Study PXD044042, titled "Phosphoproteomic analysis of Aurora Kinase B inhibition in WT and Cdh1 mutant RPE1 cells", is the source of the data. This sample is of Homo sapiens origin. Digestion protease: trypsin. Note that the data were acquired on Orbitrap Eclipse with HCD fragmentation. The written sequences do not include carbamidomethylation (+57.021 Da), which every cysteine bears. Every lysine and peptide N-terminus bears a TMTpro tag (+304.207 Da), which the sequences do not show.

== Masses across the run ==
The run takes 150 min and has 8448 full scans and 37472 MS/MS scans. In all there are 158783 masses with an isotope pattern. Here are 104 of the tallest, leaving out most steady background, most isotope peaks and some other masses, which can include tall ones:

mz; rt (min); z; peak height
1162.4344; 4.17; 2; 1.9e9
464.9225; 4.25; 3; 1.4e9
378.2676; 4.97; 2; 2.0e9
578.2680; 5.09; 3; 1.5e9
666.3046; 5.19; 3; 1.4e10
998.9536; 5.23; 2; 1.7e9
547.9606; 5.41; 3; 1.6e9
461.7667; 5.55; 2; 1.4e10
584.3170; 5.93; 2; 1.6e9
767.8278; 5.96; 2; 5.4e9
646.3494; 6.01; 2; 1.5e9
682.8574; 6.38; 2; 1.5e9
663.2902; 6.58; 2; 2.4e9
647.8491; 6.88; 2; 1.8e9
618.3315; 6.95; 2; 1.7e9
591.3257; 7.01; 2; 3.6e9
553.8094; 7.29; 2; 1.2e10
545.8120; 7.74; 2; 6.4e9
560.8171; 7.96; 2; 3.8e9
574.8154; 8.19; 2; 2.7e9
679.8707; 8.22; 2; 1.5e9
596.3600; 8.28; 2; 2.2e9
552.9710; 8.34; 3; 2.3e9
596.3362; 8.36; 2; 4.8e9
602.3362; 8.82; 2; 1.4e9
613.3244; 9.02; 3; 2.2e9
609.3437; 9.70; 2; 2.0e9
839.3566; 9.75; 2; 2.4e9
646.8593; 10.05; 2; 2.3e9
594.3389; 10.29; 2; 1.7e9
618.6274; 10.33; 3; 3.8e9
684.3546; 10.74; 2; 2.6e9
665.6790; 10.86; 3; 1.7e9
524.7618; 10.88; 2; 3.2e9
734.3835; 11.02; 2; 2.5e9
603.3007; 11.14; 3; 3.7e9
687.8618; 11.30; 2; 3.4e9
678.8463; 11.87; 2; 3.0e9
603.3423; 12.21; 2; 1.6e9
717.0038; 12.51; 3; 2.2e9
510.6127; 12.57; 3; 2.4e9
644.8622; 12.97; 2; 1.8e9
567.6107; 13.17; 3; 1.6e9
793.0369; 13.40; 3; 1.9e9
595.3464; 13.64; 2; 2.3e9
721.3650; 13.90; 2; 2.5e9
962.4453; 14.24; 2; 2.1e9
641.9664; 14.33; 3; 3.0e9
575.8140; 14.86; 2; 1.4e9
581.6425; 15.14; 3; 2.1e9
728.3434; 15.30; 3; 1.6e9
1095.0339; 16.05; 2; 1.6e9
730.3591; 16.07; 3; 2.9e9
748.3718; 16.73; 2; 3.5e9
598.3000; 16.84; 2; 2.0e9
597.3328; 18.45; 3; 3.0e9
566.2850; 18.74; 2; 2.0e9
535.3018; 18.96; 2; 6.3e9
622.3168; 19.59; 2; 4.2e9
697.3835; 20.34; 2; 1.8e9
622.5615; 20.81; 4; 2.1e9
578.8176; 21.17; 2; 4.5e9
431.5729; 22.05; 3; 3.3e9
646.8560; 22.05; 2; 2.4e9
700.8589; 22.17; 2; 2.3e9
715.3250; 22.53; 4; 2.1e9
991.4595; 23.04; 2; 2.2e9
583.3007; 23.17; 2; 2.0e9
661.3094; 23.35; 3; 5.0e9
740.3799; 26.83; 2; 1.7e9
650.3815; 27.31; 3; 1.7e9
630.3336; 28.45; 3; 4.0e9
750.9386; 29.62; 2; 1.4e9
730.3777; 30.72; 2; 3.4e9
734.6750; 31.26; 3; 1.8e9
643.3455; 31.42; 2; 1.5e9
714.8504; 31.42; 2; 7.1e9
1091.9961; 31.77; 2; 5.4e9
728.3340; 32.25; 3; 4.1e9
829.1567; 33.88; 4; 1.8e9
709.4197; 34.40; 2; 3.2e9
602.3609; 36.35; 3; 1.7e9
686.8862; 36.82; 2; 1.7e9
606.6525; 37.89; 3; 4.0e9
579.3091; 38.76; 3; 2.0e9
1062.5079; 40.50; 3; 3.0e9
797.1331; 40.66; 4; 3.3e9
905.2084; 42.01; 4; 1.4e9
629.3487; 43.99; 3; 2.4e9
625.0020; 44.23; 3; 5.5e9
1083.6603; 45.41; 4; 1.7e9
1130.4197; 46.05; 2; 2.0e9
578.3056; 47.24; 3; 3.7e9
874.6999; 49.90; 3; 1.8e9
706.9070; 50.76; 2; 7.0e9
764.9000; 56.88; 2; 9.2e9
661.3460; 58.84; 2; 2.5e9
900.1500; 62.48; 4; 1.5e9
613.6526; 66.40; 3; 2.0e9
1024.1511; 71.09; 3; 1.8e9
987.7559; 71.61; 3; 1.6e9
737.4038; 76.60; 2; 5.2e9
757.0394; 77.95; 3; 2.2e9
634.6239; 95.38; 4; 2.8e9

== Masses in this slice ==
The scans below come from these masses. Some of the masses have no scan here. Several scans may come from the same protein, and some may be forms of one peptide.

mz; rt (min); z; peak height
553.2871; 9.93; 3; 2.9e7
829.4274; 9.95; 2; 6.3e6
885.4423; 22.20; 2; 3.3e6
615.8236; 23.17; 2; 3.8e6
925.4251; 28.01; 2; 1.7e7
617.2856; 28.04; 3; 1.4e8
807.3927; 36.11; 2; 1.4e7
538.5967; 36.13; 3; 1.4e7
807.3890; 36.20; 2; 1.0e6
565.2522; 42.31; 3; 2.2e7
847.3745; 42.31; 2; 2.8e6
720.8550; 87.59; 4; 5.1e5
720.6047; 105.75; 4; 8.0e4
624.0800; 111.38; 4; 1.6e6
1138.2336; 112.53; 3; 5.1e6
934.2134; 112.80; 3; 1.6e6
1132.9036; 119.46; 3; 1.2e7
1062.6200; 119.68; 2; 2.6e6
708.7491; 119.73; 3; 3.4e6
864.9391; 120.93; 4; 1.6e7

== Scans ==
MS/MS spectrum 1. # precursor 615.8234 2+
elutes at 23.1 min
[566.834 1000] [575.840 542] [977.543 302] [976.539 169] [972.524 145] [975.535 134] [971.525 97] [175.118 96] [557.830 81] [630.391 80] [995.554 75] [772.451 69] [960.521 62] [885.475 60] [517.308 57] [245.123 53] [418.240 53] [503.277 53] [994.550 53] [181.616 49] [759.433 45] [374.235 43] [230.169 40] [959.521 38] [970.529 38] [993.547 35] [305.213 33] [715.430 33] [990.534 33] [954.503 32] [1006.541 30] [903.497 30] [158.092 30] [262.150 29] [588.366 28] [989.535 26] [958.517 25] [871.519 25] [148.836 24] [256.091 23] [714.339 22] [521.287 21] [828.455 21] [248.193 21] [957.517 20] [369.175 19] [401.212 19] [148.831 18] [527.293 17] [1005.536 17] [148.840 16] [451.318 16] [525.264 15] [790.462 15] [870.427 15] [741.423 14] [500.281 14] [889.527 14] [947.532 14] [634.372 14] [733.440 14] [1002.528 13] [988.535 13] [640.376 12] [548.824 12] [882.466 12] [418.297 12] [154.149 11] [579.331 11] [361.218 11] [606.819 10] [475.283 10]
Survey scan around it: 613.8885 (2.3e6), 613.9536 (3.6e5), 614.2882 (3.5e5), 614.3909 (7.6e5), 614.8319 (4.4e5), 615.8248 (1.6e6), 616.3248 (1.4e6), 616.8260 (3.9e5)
Potential peptides:
1. S[+79.9663]EIVGVSR, confident
Protein: Plakophilin-2 (PKP2, Q99959)
Annotated peaks:
ion	m/z
y(1)-17	158.092
y(1)	175.118
y(2)-17	245.123
y(2)	262.150
cleaved tag	305.213
y(3)	361.218
y(4)-17	401.212
y(4)	418.240
y(5)-17	500.281
b(2)-98	503.277
y(5)	517.308
precursor-98^2	566.834
precursor-18^2	606.819
y(6)	630.391
b(3)	714.339
b(4)-98	715.430
y(7)-18	741.423
y(7)	759.433
b(5)-98	772.451
b(5)	870.427
b(6)-98	871.519

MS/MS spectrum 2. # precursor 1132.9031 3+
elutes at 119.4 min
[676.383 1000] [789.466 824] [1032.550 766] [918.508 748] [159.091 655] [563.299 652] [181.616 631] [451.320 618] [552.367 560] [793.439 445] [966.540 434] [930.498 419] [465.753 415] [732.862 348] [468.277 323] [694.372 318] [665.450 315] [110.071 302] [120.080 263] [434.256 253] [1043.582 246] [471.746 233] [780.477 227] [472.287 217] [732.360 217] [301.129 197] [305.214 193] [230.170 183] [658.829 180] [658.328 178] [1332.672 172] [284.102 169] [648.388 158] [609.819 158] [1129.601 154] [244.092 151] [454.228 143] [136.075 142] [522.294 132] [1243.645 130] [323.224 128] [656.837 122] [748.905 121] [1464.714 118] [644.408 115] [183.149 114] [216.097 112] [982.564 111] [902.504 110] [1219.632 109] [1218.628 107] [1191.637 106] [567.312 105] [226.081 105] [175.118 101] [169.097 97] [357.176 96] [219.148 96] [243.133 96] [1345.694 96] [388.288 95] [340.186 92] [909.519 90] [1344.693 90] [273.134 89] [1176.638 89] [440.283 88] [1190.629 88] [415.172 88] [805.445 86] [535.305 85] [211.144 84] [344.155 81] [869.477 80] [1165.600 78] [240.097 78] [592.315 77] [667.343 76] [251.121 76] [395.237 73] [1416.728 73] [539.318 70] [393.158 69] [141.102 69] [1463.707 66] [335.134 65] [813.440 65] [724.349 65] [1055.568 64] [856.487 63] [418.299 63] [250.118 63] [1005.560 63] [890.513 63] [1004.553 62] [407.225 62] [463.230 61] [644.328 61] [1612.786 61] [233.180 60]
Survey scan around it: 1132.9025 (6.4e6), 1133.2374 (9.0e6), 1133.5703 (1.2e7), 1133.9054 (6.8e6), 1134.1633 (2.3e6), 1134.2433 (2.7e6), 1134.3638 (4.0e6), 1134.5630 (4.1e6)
Potential peptides:
1. EEILENWNMFVGSQATNYGEDLTK, confident
Protein: Reticulocalbin-1 (RCN1, Q15293)
Annotated peaks:
ion	m/z
Imm-F	120.080
Imm-Y	136.075
Imm-W	159.091
int(SQ)	216.097
int(EN-18)	226.081
int(EI)	243.133
int(EN)	244.092
int(NW-28)	273.134
int(NW)	301.129
cleaved tag	305.214
int(NYG)	335.134
int(GSQA)	344.155
int(LEN)	357.176
int(NMF)	393.158
int(NWN)	415.172
b(1)	434.256
y(1)	451.320
a(2)	535.305
y(2)	552.367
b(2)	563.299
a(3)	648.388
y(3)	665.450
b(3)	676.383
y(4)	780.477
b(4)	789.466
a(5)	890.513
y(5)	909.519
b(5)	918.508
y(6)	966.540
a(6)	1004.553
a(6) 13C	1005.560
b(6)	1032.550
y(7)	1129.601
a(7)	1190.629
a(7) 13C	1191.637
b(7)	1218.628
b(7) 13C	1219.632
y(8)	1243.645
b(8)	1332.672
y(9)	1344.693
y(9) 13C	1345.694
b(9)	1463.707

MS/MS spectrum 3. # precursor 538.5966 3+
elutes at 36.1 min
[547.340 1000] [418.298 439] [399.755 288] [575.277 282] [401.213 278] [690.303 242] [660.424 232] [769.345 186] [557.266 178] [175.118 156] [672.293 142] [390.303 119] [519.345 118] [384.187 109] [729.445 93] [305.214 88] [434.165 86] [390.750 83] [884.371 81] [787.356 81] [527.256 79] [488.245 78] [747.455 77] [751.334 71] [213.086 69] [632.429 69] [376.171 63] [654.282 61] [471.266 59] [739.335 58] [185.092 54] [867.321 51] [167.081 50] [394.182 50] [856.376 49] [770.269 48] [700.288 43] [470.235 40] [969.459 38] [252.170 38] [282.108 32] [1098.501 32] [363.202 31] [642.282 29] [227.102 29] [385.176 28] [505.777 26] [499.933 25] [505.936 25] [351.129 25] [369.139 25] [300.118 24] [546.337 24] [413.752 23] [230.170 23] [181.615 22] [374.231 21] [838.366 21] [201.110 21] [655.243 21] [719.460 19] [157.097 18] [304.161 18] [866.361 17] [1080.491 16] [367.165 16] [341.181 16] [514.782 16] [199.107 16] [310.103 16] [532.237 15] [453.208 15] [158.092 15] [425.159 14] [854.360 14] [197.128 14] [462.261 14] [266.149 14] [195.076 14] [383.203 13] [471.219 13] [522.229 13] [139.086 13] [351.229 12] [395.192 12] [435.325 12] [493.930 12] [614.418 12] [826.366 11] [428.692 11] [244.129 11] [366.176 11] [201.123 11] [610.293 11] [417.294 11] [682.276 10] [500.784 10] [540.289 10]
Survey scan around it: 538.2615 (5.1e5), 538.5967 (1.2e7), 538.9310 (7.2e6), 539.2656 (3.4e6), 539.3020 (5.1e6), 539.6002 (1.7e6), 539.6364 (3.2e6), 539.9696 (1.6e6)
Potential peptides:
1. LEISPDS[+79.9663]SPER, probable
Protein: Plakophilin-2 (PKP2, Q99959)
Annotated peaks:
ion	m/z
int(SP-28)	157.097
y(1)-17	158.092
int(SP-18)	167.081
y(1)	175.118
int(SP)	185.092
int(PE-28)	199.107
y(3)^2	201.110
int(IS)	201.123
int(PD)	213.086
int(PE)	227.102
int(SPD-18)	282.108
int(SPD)	300.118
y(2)	304.161
cleaved tag	305.214
y(3)-18	383.203
y(3)-17	384.187
y(7)-98^2	385.176
a(1)	390.303
y(3)	401.213
b(1)	418.298
y(7)-18^2	425.159
y(8)-98^2	428.692
y(7)^2	434.165
y(4)-18	470.235
y(4)-17	471.219
y(4)	488.245
precursor-98^3	505.936
a(2)	519.345
b(2)	547.340
y(5)-98	557.266
a(3)	632.429
y(5)	655.243
b(3)	660.424
y(6)-98	672.293
a(4)	719.460
b(4)-18	729.445
b(4)	747.455
y(7)-98	769.345
y(6)	770.269
y(8)-98	856.376
y(7)	867.321
y(9)-98	969.459
y(10)-98	1098.501

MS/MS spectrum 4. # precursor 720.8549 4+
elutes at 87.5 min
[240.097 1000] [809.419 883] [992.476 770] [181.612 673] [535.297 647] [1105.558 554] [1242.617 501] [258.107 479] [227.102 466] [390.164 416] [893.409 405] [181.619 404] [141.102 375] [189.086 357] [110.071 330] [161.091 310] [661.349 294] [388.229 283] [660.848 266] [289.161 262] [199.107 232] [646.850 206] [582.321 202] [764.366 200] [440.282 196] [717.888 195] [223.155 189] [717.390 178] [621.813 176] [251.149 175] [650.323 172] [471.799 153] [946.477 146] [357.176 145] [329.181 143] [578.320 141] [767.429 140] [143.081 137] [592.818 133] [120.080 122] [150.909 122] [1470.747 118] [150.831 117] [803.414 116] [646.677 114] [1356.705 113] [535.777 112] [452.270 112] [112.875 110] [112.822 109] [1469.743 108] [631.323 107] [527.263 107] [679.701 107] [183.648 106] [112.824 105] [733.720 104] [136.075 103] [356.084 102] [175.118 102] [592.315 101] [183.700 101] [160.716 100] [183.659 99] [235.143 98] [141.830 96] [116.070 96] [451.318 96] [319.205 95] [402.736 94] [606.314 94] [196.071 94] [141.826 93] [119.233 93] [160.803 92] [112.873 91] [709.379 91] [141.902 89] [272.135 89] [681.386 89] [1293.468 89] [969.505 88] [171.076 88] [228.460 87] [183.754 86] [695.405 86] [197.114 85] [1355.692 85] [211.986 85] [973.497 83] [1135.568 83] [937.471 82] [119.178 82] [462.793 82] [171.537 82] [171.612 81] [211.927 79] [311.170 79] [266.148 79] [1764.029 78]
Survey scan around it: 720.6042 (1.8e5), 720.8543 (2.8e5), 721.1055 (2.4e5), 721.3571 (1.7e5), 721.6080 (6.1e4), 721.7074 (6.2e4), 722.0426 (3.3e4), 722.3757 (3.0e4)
Potential peptides:
1. TSS[+79.9663]VPEYVYNLHLVENDFVGGR at M+1, possible
2. TS[+79.9663]SVPEYVYNLHLVENDFVGGR at M+1, unlikely
3. TSSVPEY[+79.9663]VYNLHLVENDFVGGR at M+1, unlikely
4. T[+79.9663]SSVPEYVYNLHLVENDFVGGR at M+1, unlikely
Protein: Plakophilin-2 (PKP2, Q99959)
Annotated peaks under the best match:
ion	m/z
Imm-H	110.071
Imm-F	120.080
Imm-Y	136.075
y(1)	175.118
y(3)-17	272.135
y(3)	289.161
y(4)	388.229
int(PEY)	390.164
y(5)	535.297
y(11)^2	621.813
y(6)	650.323
y(7)	764.366
y(8)	893.409
y(9)	992.476
y(10)	1105.558
y(11)	1242.617
y(12)	1355.692
y(12) 13C	1356.705
y(13)	1469.743
y(13) 13C	1470.747

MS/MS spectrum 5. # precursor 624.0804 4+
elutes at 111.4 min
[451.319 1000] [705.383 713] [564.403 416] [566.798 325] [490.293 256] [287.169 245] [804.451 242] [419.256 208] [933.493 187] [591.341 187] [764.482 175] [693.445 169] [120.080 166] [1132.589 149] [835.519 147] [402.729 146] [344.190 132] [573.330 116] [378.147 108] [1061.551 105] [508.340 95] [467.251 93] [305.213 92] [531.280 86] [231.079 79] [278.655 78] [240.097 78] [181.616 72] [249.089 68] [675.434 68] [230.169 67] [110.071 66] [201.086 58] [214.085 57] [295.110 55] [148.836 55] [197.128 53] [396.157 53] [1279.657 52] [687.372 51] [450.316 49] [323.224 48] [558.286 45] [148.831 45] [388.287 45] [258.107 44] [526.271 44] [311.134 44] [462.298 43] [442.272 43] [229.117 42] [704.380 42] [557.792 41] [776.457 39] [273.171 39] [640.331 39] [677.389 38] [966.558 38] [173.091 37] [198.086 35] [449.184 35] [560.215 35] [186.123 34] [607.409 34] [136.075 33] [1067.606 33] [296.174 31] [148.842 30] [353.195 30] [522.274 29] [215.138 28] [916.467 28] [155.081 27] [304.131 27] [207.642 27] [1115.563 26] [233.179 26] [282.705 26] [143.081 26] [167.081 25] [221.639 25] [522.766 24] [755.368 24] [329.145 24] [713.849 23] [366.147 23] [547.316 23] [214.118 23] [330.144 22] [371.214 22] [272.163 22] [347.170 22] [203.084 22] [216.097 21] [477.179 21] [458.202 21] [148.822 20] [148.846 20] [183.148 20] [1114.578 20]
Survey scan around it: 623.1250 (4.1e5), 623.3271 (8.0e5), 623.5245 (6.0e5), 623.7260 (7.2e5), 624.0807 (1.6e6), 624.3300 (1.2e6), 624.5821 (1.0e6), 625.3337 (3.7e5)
Potential peptides:
1. NATNVEQAFM[+15.9949]TMAAEIK, confident
Protein: Ras-related protein Rab-1B (RAB1B, Q9H0U4) (or a close relative)
Annotated peaks:
ion	m/z
Imm-F	120.080
int(AA)	143.081
int(AT-18)	155.081
int(AT)	173.091
int(NV-28)	186.123
int(TN-18)	198.086
int(AE)	201.086
int(MA)	203.084
int(NV)	214.118
int(TN)	216.097
int(VE)	229.117
int(M[+15.9949]T-18)	231.079
int(EQ-18)	240.097
int(M[+15.9949]T)	249.089
int(EQ)	258.107
y(2)^2	282.705
int(FM[+15.9949])	295.110
int(TMA)	304.131
cleaved tag	305.213
int(EQA-18)	311.134
int(EQA)	329.145
int(QAF)	347.170
int(AFM[+15.9949])	366.147
int(FM[+15.9949]T-18)	378.147
int(FM[+15.9949]T)	396.157
b(1)	419.256
y(1)	451.319
a(2)	462.298
b(2)	490.293
y(2)	564.403
b(3)-18	573.330
b(3)	591.341
y(3)-18	675.434
a(4)	677.389
b(4)-18	687.372
y(3)	693.445
b(4)	705.383
y(4)	764.482
a(5)	776.457
b(5)	804.451
y(5)	835.519
b(6)-17	916.467
b(6)	933.493
y(6)	966.558
b(7)	1061.551
y(7)	1067.606
b(8)-18	1114.578
b(8)-17	1115.563
b(8)	1132.589
b(9)	1279.657

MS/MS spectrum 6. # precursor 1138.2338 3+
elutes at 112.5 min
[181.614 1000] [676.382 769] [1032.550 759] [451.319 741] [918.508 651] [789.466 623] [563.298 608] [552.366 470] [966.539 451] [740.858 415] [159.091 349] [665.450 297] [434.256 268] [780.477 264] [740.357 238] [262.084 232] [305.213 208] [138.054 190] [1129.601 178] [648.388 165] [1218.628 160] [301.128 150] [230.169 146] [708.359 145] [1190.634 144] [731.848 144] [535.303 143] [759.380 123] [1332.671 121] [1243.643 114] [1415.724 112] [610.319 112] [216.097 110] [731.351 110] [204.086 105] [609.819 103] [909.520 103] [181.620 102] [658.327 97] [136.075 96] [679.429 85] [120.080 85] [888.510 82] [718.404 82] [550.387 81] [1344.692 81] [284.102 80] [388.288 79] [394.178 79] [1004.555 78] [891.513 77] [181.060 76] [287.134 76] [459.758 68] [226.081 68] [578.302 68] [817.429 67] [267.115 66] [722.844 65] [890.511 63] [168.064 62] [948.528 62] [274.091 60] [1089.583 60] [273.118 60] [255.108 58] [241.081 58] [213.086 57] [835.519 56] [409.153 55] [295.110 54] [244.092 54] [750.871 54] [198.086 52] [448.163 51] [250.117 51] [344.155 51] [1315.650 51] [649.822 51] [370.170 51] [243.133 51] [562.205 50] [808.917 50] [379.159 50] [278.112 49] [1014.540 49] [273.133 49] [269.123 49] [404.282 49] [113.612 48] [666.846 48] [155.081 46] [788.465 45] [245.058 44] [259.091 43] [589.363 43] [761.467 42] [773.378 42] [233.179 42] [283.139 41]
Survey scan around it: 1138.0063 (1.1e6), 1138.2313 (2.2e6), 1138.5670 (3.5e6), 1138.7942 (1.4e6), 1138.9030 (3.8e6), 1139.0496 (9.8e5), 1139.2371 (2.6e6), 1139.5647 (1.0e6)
Compared with scan 2, this peptide measures about 15.99 Da heavier. The peaks in common include that scan's y(2), y(3), y(4), y(5), y(6), y(7), y(8) and y(9).
Potential peptides:
1. EEILENWNM[+15.9949]FVGSQATNYGEDLTK, confident
Protein: Reticulocalbin-1 (RCN1, Q15293)
Annotated peaks:
ion	m/z
Imm-F	120.080
Imm-Y	136.075
Imm-W	159.091
int(SQ-18)	198.086
int(SQ)	216.097
int(EN-18)	226.081
int(EI)	243.133
int(EN)	244.092
int(NY-28)	250.117
int(GSQ-18)	255.108
int(NM[+15.9949])	262.084
int(M[+15.9949]F-28)	267.115
int(SQA-18)	269.123
int(GSQ)	273.118
int(NW-28)	273.133
int(NY)	278.112
int(SQA)	287.134
int(M[+15.9949]F)	295.110
int(NW)	301.128
cleaved tag	305.213
int(GSQA)	344.155
int(TNY)	379.159
int(M[+15.9949]FV)	394.178
int(NM[+15.9949]F)	409.153
b(1)	434.256
int(WNM[+15.9949])	448.163
y(1)	451.319
a(2)	535.303
y(2)	552.366
int(NWNM[+15.9949])	562.205
b(2)	563.298
a(3)	648.388
y(3)	665.450
b(3)	676.382
a(4)	761.467
y(4)	780.477
b(4)	789.466
a(5)	890.511
y(5)-18	891.513
y(5)	909.520
b(5)	918.508
y(6)-18	948.528
y(6)	966.539
a(6)	1004.555
b(6)-18	1014.540
b(6)	1032.550
y(7)	1129.601
a(7)	1190.634
b(7)	1218.628
y(8)	1243.643
b(8)-17	1315.650
b(8)	1332.671
y(9)	1344.692
y(10)	1415.724

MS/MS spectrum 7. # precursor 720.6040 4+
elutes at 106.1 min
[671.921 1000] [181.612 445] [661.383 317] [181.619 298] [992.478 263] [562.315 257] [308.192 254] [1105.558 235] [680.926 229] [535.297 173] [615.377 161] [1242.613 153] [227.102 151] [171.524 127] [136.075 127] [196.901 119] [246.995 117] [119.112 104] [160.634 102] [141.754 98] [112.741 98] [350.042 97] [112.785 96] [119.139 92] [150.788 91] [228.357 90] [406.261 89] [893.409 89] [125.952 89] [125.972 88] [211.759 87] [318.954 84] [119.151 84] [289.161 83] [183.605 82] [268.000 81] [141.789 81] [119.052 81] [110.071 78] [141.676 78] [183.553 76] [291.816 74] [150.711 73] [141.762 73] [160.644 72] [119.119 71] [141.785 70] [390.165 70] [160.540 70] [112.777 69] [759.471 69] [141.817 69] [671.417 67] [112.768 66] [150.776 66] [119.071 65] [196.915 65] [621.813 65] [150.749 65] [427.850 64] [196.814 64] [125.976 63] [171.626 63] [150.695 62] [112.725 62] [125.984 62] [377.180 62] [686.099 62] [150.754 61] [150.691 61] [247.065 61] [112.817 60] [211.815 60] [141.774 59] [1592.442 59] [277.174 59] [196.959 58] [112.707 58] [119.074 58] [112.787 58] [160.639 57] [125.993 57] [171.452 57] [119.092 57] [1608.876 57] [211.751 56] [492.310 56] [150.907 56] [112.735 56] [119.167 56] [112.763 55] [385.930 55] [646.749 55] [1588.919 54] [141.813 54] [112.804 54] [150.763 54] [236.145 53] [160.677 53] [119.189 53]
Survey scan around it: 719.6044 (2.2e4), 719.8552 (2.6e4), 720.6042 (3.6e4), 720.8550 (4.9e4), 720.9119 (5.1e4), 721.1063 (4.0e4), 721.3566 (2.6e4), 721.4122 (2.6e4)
Potential peptides:
1. TSSVPEY[+79.9663]VYNLHLVENDFVGGR, unlikely
2. TSS[+79.9663]VPEYVYNLHLVENDFVGGR, unlikely
3. TSSVPEYVY[+79.9663]NLHLVENDFVGGR, unlikely
4. TS[+79.9663]SVPEYVYNLHLVENDFVGGR, unlikely
Protein: Plakophilin-2 (PKP2, Q99959)
Annotated peaks under the best match:
ion	m/z
Imm-H	110.071
Imm-Y	136.075
y(3)	289.161
b(1)	406.261
y(5)	535.297
b(3)-18	562.315
y(11)^2	621.813
b(4)-18	661.383
y(8)	893.409
y(9)	992.478
y(10)	1105.558
y(11)	1242.613

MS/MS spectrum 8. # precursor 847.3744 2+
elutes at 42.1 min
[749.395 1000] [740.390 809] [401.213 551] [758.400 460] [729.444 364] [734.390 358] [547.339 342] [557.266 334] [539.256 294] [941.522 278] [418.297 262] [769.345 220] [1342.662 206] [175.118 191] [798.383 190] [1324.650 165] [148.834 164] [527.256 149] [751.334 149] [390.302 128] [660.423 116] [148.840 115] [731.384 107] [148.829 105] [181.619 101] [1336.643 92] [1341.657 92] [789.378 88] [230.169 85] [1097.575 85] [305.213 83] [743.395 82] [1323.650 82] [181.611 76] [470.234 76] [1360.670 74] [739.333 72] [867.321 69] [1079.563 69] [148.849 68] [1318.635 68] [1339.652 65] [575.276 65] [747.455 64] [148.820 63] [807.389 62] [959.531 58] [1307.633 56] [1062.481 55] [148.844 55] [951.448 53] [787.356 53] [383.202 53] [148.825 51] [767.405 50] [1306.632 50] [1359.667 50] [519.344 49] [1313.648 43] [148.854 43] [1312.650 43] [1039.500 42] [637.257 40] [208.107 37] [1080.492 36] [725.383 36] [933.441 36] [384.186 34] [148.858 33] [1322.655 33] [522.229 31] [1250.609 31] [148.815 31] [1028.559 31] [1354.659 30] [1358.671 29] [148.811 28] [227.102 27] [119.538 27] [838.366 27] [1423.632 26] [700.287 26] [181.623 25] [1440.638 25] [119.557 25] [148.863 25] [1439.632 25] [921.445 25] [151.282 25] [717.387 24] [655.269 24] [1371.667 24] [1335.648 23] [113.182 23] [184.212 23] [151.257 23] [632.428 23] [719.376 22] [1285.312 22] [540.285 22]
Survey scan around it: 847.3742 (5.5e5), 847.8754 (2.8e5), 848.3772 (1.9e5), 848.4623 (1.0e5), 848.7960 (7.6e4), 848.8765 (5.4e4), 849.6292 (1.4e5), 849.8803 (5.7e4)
Against scan 3, this peptide measures about 79.97 Da heavier. The peaks in common include that scan's b(1), b(2), b(3), y(1), y(3) and y(7).
Potential peptides:
1. LEIS[+79.9663]PDSS[+79.9663]PER, confident
Protein: Plakophilin-2 (PKP2, Q99959)
Annotated peaks:
ion	m/z
y(1)	175.118
cleaved tag	305.213
y(3)-18	383.202
y(3)-17	384.186
a(1)	390.302
y(3)	401.213
b(1)	418.297
y(4)-98	470.234
a(2)	519.344
b(2)	547.339
y(5)-98	557.266
a(3)	632.428
b(3)	660.423
b(4)-98	729.444
y(7)-98	769.345
precursor-98^2	798.383
precursor-18^2	838.366
y(7)	867.321
b(6)-98	941.522
b(7)-98	1028.559
b(6)	1039.500

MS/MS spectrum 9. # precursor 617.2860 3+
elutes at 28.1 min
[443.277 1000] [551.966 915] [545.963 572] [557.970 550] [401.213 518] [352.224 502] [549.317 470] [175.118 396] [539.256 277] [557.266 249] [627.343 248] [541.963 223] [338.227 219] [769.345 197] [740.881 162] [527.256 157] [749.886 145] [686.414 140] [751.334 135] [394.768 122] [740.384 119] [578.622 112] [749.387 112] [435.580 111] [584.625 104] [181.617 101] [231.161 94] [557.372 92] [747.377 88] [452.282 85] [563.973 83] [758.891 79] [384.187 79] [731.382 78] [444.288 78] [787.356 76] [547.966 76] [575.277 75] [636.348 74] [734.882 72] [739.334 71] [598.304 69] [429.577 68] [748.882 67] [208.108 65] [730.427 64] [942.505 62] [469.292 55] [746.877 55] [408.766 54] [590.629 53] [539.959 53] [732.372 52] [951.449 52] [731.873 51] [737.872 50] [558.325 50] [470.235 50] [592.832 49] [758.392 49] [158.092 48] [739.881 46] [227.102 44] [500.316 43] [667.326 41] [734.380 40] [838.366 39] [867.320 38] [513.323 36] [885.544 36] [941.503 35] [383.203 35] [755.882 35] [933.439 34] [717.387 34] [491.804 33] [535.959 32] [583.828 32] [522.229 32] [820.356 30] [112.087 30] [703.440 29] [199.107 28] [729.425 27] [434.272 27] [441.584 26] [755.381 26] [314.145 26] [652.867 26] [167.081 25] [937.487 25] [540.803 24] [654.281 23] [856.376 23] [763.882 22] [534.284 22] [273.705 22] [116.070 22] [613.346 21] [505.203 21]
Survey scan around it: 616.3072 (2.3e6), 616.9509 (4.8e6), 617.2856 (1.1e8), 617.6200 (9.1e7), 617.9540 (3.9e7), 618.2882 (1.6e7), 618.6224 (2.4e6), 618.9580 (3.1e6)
Compared with scan 8, the neutral mass is about 156.10 Da heavier. Shared peaks include that scan's y(1), y(3) and y(7). Shifted by that mass: scan 8's b(2) to 703.440 (b(3) here).
Potential peptides:
1. RLEIS[+79.9663]PDSS[+79.9663]PER, confident
Protein: Plakophilin-2 (PKP2, Q99959)
Annotated peaks:
ion	m/z
Imm-R-17	112.087
y(1)-17	158.092
y(1)	175.118
b(1)^2	231.161
b(3)^2	352.224
y(3)-18	383.203
y(3)-17	384.187
y(3)	401.213
b(4)^2	408.766
b(5)-98^2	443.277
y(4)-98	470.235
b(6)-98^2	491.804
b(7)-98^2	549.317
y(5)-98	557.266
b(2)-17	557.372
precursor-98^3	584.625
b(8)-98^2	592.832
b(7)^2	598.304
b(3)-17	686.414
b(3)	703.440
y(7)-98	769.345
b(11)^2	838.366
y(7)	867.320
b(5)-98	885.544

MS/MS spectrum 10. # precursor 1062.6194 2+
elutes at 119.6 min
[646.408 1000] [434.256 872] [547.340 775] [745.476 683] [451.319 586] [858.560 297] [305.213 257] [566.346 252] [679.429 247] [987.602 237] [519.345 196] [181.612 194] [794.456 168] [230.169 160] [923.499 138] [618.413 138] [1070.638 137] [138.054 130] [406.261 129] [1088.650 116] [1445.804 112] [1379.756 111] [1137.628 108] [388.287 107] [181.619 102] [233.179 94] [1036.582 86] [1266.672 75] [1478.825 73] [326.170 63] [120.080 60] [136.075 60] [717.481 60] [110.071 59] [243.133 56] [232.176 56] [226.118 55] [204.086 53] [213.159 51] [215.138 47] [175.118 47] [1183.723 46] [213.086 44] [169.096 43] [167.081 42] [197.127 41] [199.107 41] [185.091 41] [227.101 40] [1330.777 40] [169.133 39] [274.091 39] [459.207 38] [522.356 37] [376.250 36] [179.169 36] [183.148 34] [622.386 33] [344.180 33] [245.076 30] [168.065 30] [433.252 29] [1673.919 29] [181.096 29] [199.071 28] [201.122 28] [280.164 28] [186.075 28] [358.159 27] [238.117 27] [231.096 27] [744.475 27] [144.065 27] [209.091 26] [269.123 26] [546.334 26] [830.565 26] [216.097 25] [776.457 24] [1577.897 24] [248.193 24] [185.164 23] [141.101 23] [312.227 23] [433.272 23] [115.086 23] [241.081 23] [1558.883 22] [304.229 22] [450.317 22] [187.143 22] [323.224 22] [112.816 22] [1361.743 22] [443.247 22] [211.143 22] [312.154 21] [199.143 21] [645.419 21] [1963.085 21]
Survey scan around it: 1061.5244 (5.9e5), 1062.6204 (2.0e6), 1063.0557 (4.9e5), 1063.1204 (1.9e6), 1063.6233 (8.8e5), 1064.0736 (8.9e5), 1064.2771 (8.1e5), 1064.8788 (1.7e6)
Potential peptides:
1. EIVVLETLEDIDK, confident
Protein: Reticulocalbin-1 (RCN1, Q15293)
Annotated peaks:
ion	m/z
int(IV-28)	185.164
int(TL-28)	187.143
int(TL-18)	197.127
int(VV)	199.143
int(ET-18)	213.086
int(IV)	213.159
int(TL)	215.138
int(ET)	231.096
int(LE)	243.133
int(ED)	245.076
cleaved tag	305.213
int(IVV)	312.227
int(LET-18)	326.170
int(LET)	344.180
int(LED)	358.159
a(1)	406.261
b(1)	434.256
int(VLET)	443.247
y(1)	451.319
int(TLED)	459.207
a(2)	519.345
b(2)	547.340
y(2)	566.346
a(3)	618.413
b(3)	646.408
y(3)	679.429
a(4)	717.481
b(4)	745.476
y(4)	794.456
a(5)	830.565
b(5)	858.560
y(5)	923.499
b(6)	987.602
y(6)	1036.582
b(7)-18	1070.638
b(7)	1088.650
y(7)	1137.628
b(8)-18	1183.723
y(8)	1266.672
b(9)	1330.777
y(9)-18	1361.743
y(9)	1379.756
b(10)	1445.804
y(10)	1478.825
b(11)	1558.883
y(11)	1577.897
b(12)	1673.919

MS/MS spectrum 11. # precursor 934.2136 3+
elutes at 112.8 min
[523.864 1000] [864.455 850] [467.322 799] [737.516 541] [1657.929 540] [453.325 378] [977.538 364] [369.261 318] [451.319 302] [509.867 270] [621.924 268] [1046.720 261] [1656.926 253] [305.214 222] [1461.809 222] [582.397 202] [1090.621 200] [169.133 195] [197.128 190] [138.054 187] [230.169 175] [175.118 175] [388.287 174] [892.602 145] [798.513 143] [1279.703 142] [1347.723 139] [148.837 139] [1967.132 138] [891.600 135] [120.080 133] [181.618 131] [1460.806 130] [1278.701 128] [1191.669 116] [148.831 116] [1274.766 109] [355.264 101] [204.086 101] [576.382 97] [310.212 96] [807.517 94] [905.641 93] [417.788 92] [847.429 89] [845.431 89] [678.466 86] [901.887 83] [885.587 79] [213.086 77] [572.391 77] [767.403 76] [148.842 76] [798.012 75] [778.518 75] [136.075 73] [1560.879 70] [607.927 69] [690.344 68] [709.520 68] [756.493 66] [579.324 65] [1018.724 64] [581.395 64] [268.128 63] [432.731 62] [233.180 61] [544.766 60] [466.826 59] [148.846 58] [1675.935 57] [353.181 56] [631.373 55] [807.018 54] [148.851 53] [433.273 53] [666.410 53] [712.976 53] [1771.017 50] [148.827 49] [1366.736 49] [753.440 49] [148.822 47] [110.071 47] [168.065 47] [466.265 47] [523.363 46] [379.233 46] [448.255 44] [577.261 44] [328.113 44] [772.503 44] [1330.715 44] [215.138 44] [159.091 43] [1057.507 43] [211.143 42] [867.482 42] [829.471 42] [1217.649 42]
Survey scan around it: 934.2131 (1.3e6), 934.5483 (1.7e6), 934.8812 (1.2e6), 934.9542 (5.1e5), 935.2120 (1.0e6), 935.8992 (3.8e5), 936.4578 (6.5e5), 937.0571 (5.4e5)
Potential peptides:
1. KPVIPVLS[+79.9663]STILPSTYQIR, confident
Protein: Phosphoinositide 3-kinase regulatory subunit 4 (PIK3R4, Q99570)
Annotated peaks:
ion	m/z
Imm-Y	136.075
int(PV-28)	169.133
y(1)	175.118
int(PV)	197.128
int(IP)	211.143
int(TI)	215.138
cleaved tag	305.214
int(PVI)	310.212
b(1)^2	369.261
b(2)^2	417.788
y(7)^2	432.731
b(3)^2	467.322
b(4)^2	523.864
b(5)^2	572.391
int(PSTYQ)	577.261
y(4)	579.324
b(6)^2	621.924
b(7)^2	678.466
int(PSTYQI)	690.344
a(1)	709.520
b(8)-98^2	712.976
b(1)	737.516
b(9)-98^2	756.493
y(6)	767.403
b(10)-98^2	807.018
b(10)-98^2 13C	807.517
y(7)-17	847.429
y(7)	864.455
a(3)	905.641
y(8)	977.538
a(4)	1018.724
b(4)	1046.720
y(9)	1090.621
y(10)	1191.669
y(11)	1278.701
y(11) 13C	1279.703
y(12)-98	1347.723
y(13)-98	1460.806
y(13)-98 13C	1461.809
y(15)-98	1656.926

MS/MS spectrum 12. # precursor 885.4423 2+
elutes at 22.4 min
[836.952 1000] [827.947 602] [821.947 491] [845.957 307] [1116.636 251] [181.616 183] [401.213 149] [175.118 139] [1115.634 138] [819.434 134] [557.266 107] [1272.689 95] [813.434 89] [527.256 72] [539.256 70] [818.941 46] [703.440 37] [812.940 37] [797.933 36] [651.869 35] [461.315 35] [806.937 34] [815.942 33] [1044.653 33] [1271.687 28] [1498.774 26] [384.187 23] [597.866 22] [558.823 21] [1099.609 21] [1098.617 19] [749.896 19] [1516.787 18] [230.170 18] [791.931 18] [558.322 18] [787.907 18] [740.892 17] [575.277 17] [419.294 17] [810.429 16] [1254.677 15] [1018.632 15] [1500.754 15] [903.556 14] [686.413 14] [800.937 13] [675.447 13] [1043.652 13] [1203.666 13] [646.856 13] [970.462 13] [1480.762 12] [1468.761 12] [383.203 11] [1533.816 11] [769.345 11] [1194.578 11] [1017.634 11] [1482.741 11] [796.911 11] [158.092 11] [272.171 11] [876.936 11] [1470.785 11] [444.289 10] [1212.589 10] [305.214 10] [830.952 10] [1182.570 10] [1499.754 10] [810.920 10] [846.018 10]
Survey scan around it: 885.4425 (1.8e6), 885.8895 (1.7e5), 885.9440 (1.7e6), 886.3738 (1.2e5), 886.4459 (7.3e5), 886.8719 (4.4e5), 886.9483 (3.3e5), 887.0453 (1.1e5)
Compared with scan 9, the neutral mass is about 79.97 Da lighter. The peaks in common include scan 9's b(3), y(1) and y(3). Shifted by that mass, divided by the ion's charge: that scan's b(7)^2 to 558.322.
Potential peptides:
1. RLEISPDSS[+79.9663]PER, probable
2. RLEISPDS[+79.9663]SPER, unlikely
Protein: Plakophilin-2 (PKP2, Q99959)
Annotated peaks under the best match:
ion	m/z
y(1)-17	158.092
y(1)	175.118
cleaved tag	305.214
y(3)-18	383.203
y(3)-17	384.187
y(3)	401.213
b(1)	461.315
y(5)-98	557.266
b(7)^2	558.322
b(7)^2 13C	558.823
a(3)	675.447
b(3)-17	686.413
b(3)	703.440
y(7)-98	769.345
b(5)	903.556
b(7)-17	1098.617
b(7)	1115.634
b(9)-98	1271.687

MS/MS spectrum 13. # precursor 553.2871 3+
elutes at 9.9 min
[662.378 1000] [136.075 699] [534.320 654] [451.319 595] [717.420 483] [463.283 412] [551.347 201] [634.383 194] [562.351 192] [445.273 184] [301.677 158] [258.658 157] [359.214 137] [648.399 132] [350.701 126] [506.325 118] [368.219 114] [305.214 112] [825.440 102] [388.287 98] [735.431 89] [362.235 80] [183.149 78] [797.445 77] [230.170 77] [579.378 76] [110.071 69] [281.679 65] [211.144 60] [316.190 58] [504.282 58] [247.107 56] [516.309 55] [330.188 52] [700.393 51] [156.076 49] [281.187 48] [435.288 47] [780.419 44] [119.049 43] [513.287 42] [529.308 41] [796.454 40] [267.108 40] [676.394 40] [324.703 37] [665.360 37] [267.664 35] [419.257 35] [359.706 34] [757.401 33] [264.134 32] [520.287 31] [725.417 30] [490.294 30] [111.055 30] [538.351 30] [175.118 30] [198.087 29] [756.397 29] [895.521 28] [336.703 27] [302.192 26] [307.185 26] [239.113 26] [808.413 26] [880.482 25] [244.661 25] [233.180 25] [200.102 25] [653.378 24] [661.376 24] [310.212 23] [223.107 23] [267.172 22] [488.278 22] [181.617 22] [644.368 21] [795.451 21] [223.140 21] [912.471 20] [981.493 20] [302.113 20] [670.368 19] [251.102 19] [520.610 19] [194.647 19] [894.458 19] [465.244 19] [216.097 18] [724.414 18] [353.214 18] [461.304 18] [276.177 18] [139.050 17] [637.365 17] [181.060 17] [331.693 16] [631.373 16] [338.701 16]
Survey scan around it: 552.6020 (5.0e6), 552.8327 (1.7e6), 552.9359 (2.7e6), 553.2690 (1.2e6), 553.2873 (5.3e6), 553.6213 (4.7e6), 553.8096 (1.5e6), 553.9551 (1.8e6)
Potential peptides:
1. GTAQYSS[+79.9663]QK, confident
Protein: Plakophilin-2 (PKP2, Q99959)
Annotated peaks:
ion	m/z
Imm-Y	136.075
int(AQ)	200.102
int(YS-28)	223.107
int(YS)	251.102
y(2)-17^2	281.679
cleaved tag	305.214
y(3)-98^2	324.703
b(1)	362.235
y(4)-98^2	368.219
a(2)	435.288
b(2)-18	445.273
y(1)	451.319
b(2)	463.283
a(3)	506.325
b(3)-18	516.309
b(3)	534.320
y(2)-17	562.351
y(2)	579.378
a(4)	634.383
b(4)-18	644.368
y(3)-98	648.399
b(4)	662.378
y(4)-98	735.431
a(5)	797.445
b(5)-17	808.413
b(5)	825.440
b(6)-18	894.458
b(6)	912.471
b(7)-98	981.493

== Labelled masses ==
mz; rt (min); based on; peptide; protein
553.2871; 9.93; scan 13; GTAQYSS[+79.9663]QK; PKP2
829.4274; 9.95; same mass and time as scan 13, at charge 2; GTAQYSS[+79.9663]QK; PKP2
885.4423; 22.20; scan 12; RLEISPDSS[+79.9663]PER (site uncertain); PKP2
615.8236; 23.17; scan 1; S[+79.9663]EIVGVSR; PKP2
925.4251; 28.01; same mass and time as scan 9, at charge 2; RLEIS[+79.9663]PDSS[+79.9663]PER; PKP2
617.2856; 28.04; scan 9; RLEIS[+79.9663]PDSS[+79.9663]PER; PKP2
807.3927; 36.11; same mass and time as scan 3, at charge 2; LEISPDS[+79.9663]SPER; PKP2
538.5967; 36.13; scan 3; LEISPDS[+79.9663]SPER; PKP2
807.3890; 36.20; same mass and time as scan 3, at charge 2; LEISPDS[+79.9663]SPER; PKP2
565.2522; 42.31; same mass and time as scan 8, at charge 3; LEIS[+79.9663]PDSS[+79.9663]PER; PKP2
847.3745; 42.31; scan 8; LEIS[+79.9663]PDSS[+79.9663]PER; PKP2
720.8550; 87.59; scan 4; TSS[+79.9663]VPEYVYNLHLVENDFVGGR at M+1 (site uncertain); PKP2
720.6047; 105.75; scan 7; TSSVPEY[+79.9663]VYNLHLVENDFVGGR (site uncertain); PKP2
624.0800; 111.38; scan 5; NATNVEQAFM[+15.9949]TMAAEIK; RAB1B (or a close relative)
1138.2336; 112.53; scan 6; EEILENWNM[+15.9949]FVGSQATNYGEDLTK; RCN1
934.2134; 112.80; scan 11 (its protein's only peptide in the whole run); KPVIPVLS[+79.9663]STILPSTYQIR; PIK3R4 (rests on one peptide)
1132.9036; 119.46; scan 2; EEILENWNMFVGSQATNYGEDLTK; RCN1
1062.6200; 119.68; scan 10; EIVVLETLEDIDK; RCN1
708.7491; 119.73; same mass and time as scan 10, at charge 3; EIVVLETLEDIDK; RCN1
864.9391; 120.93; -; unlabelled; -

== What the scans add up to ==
- Scans 1, 3, 4, 7, 8, 9, 12 and 13: 5 peptides of Plakophilin-2 (PKP2, Q99959). These scans cover residues 80-101, 126-134, 147-158 and 197-204 of its 881 residues.
- Scans 2, 6 and 10: 2 peptides of Reticulocalbin-1 (RCN1, Q15293). These scans cover residues 205-217 and 303-326 of its 331 residues.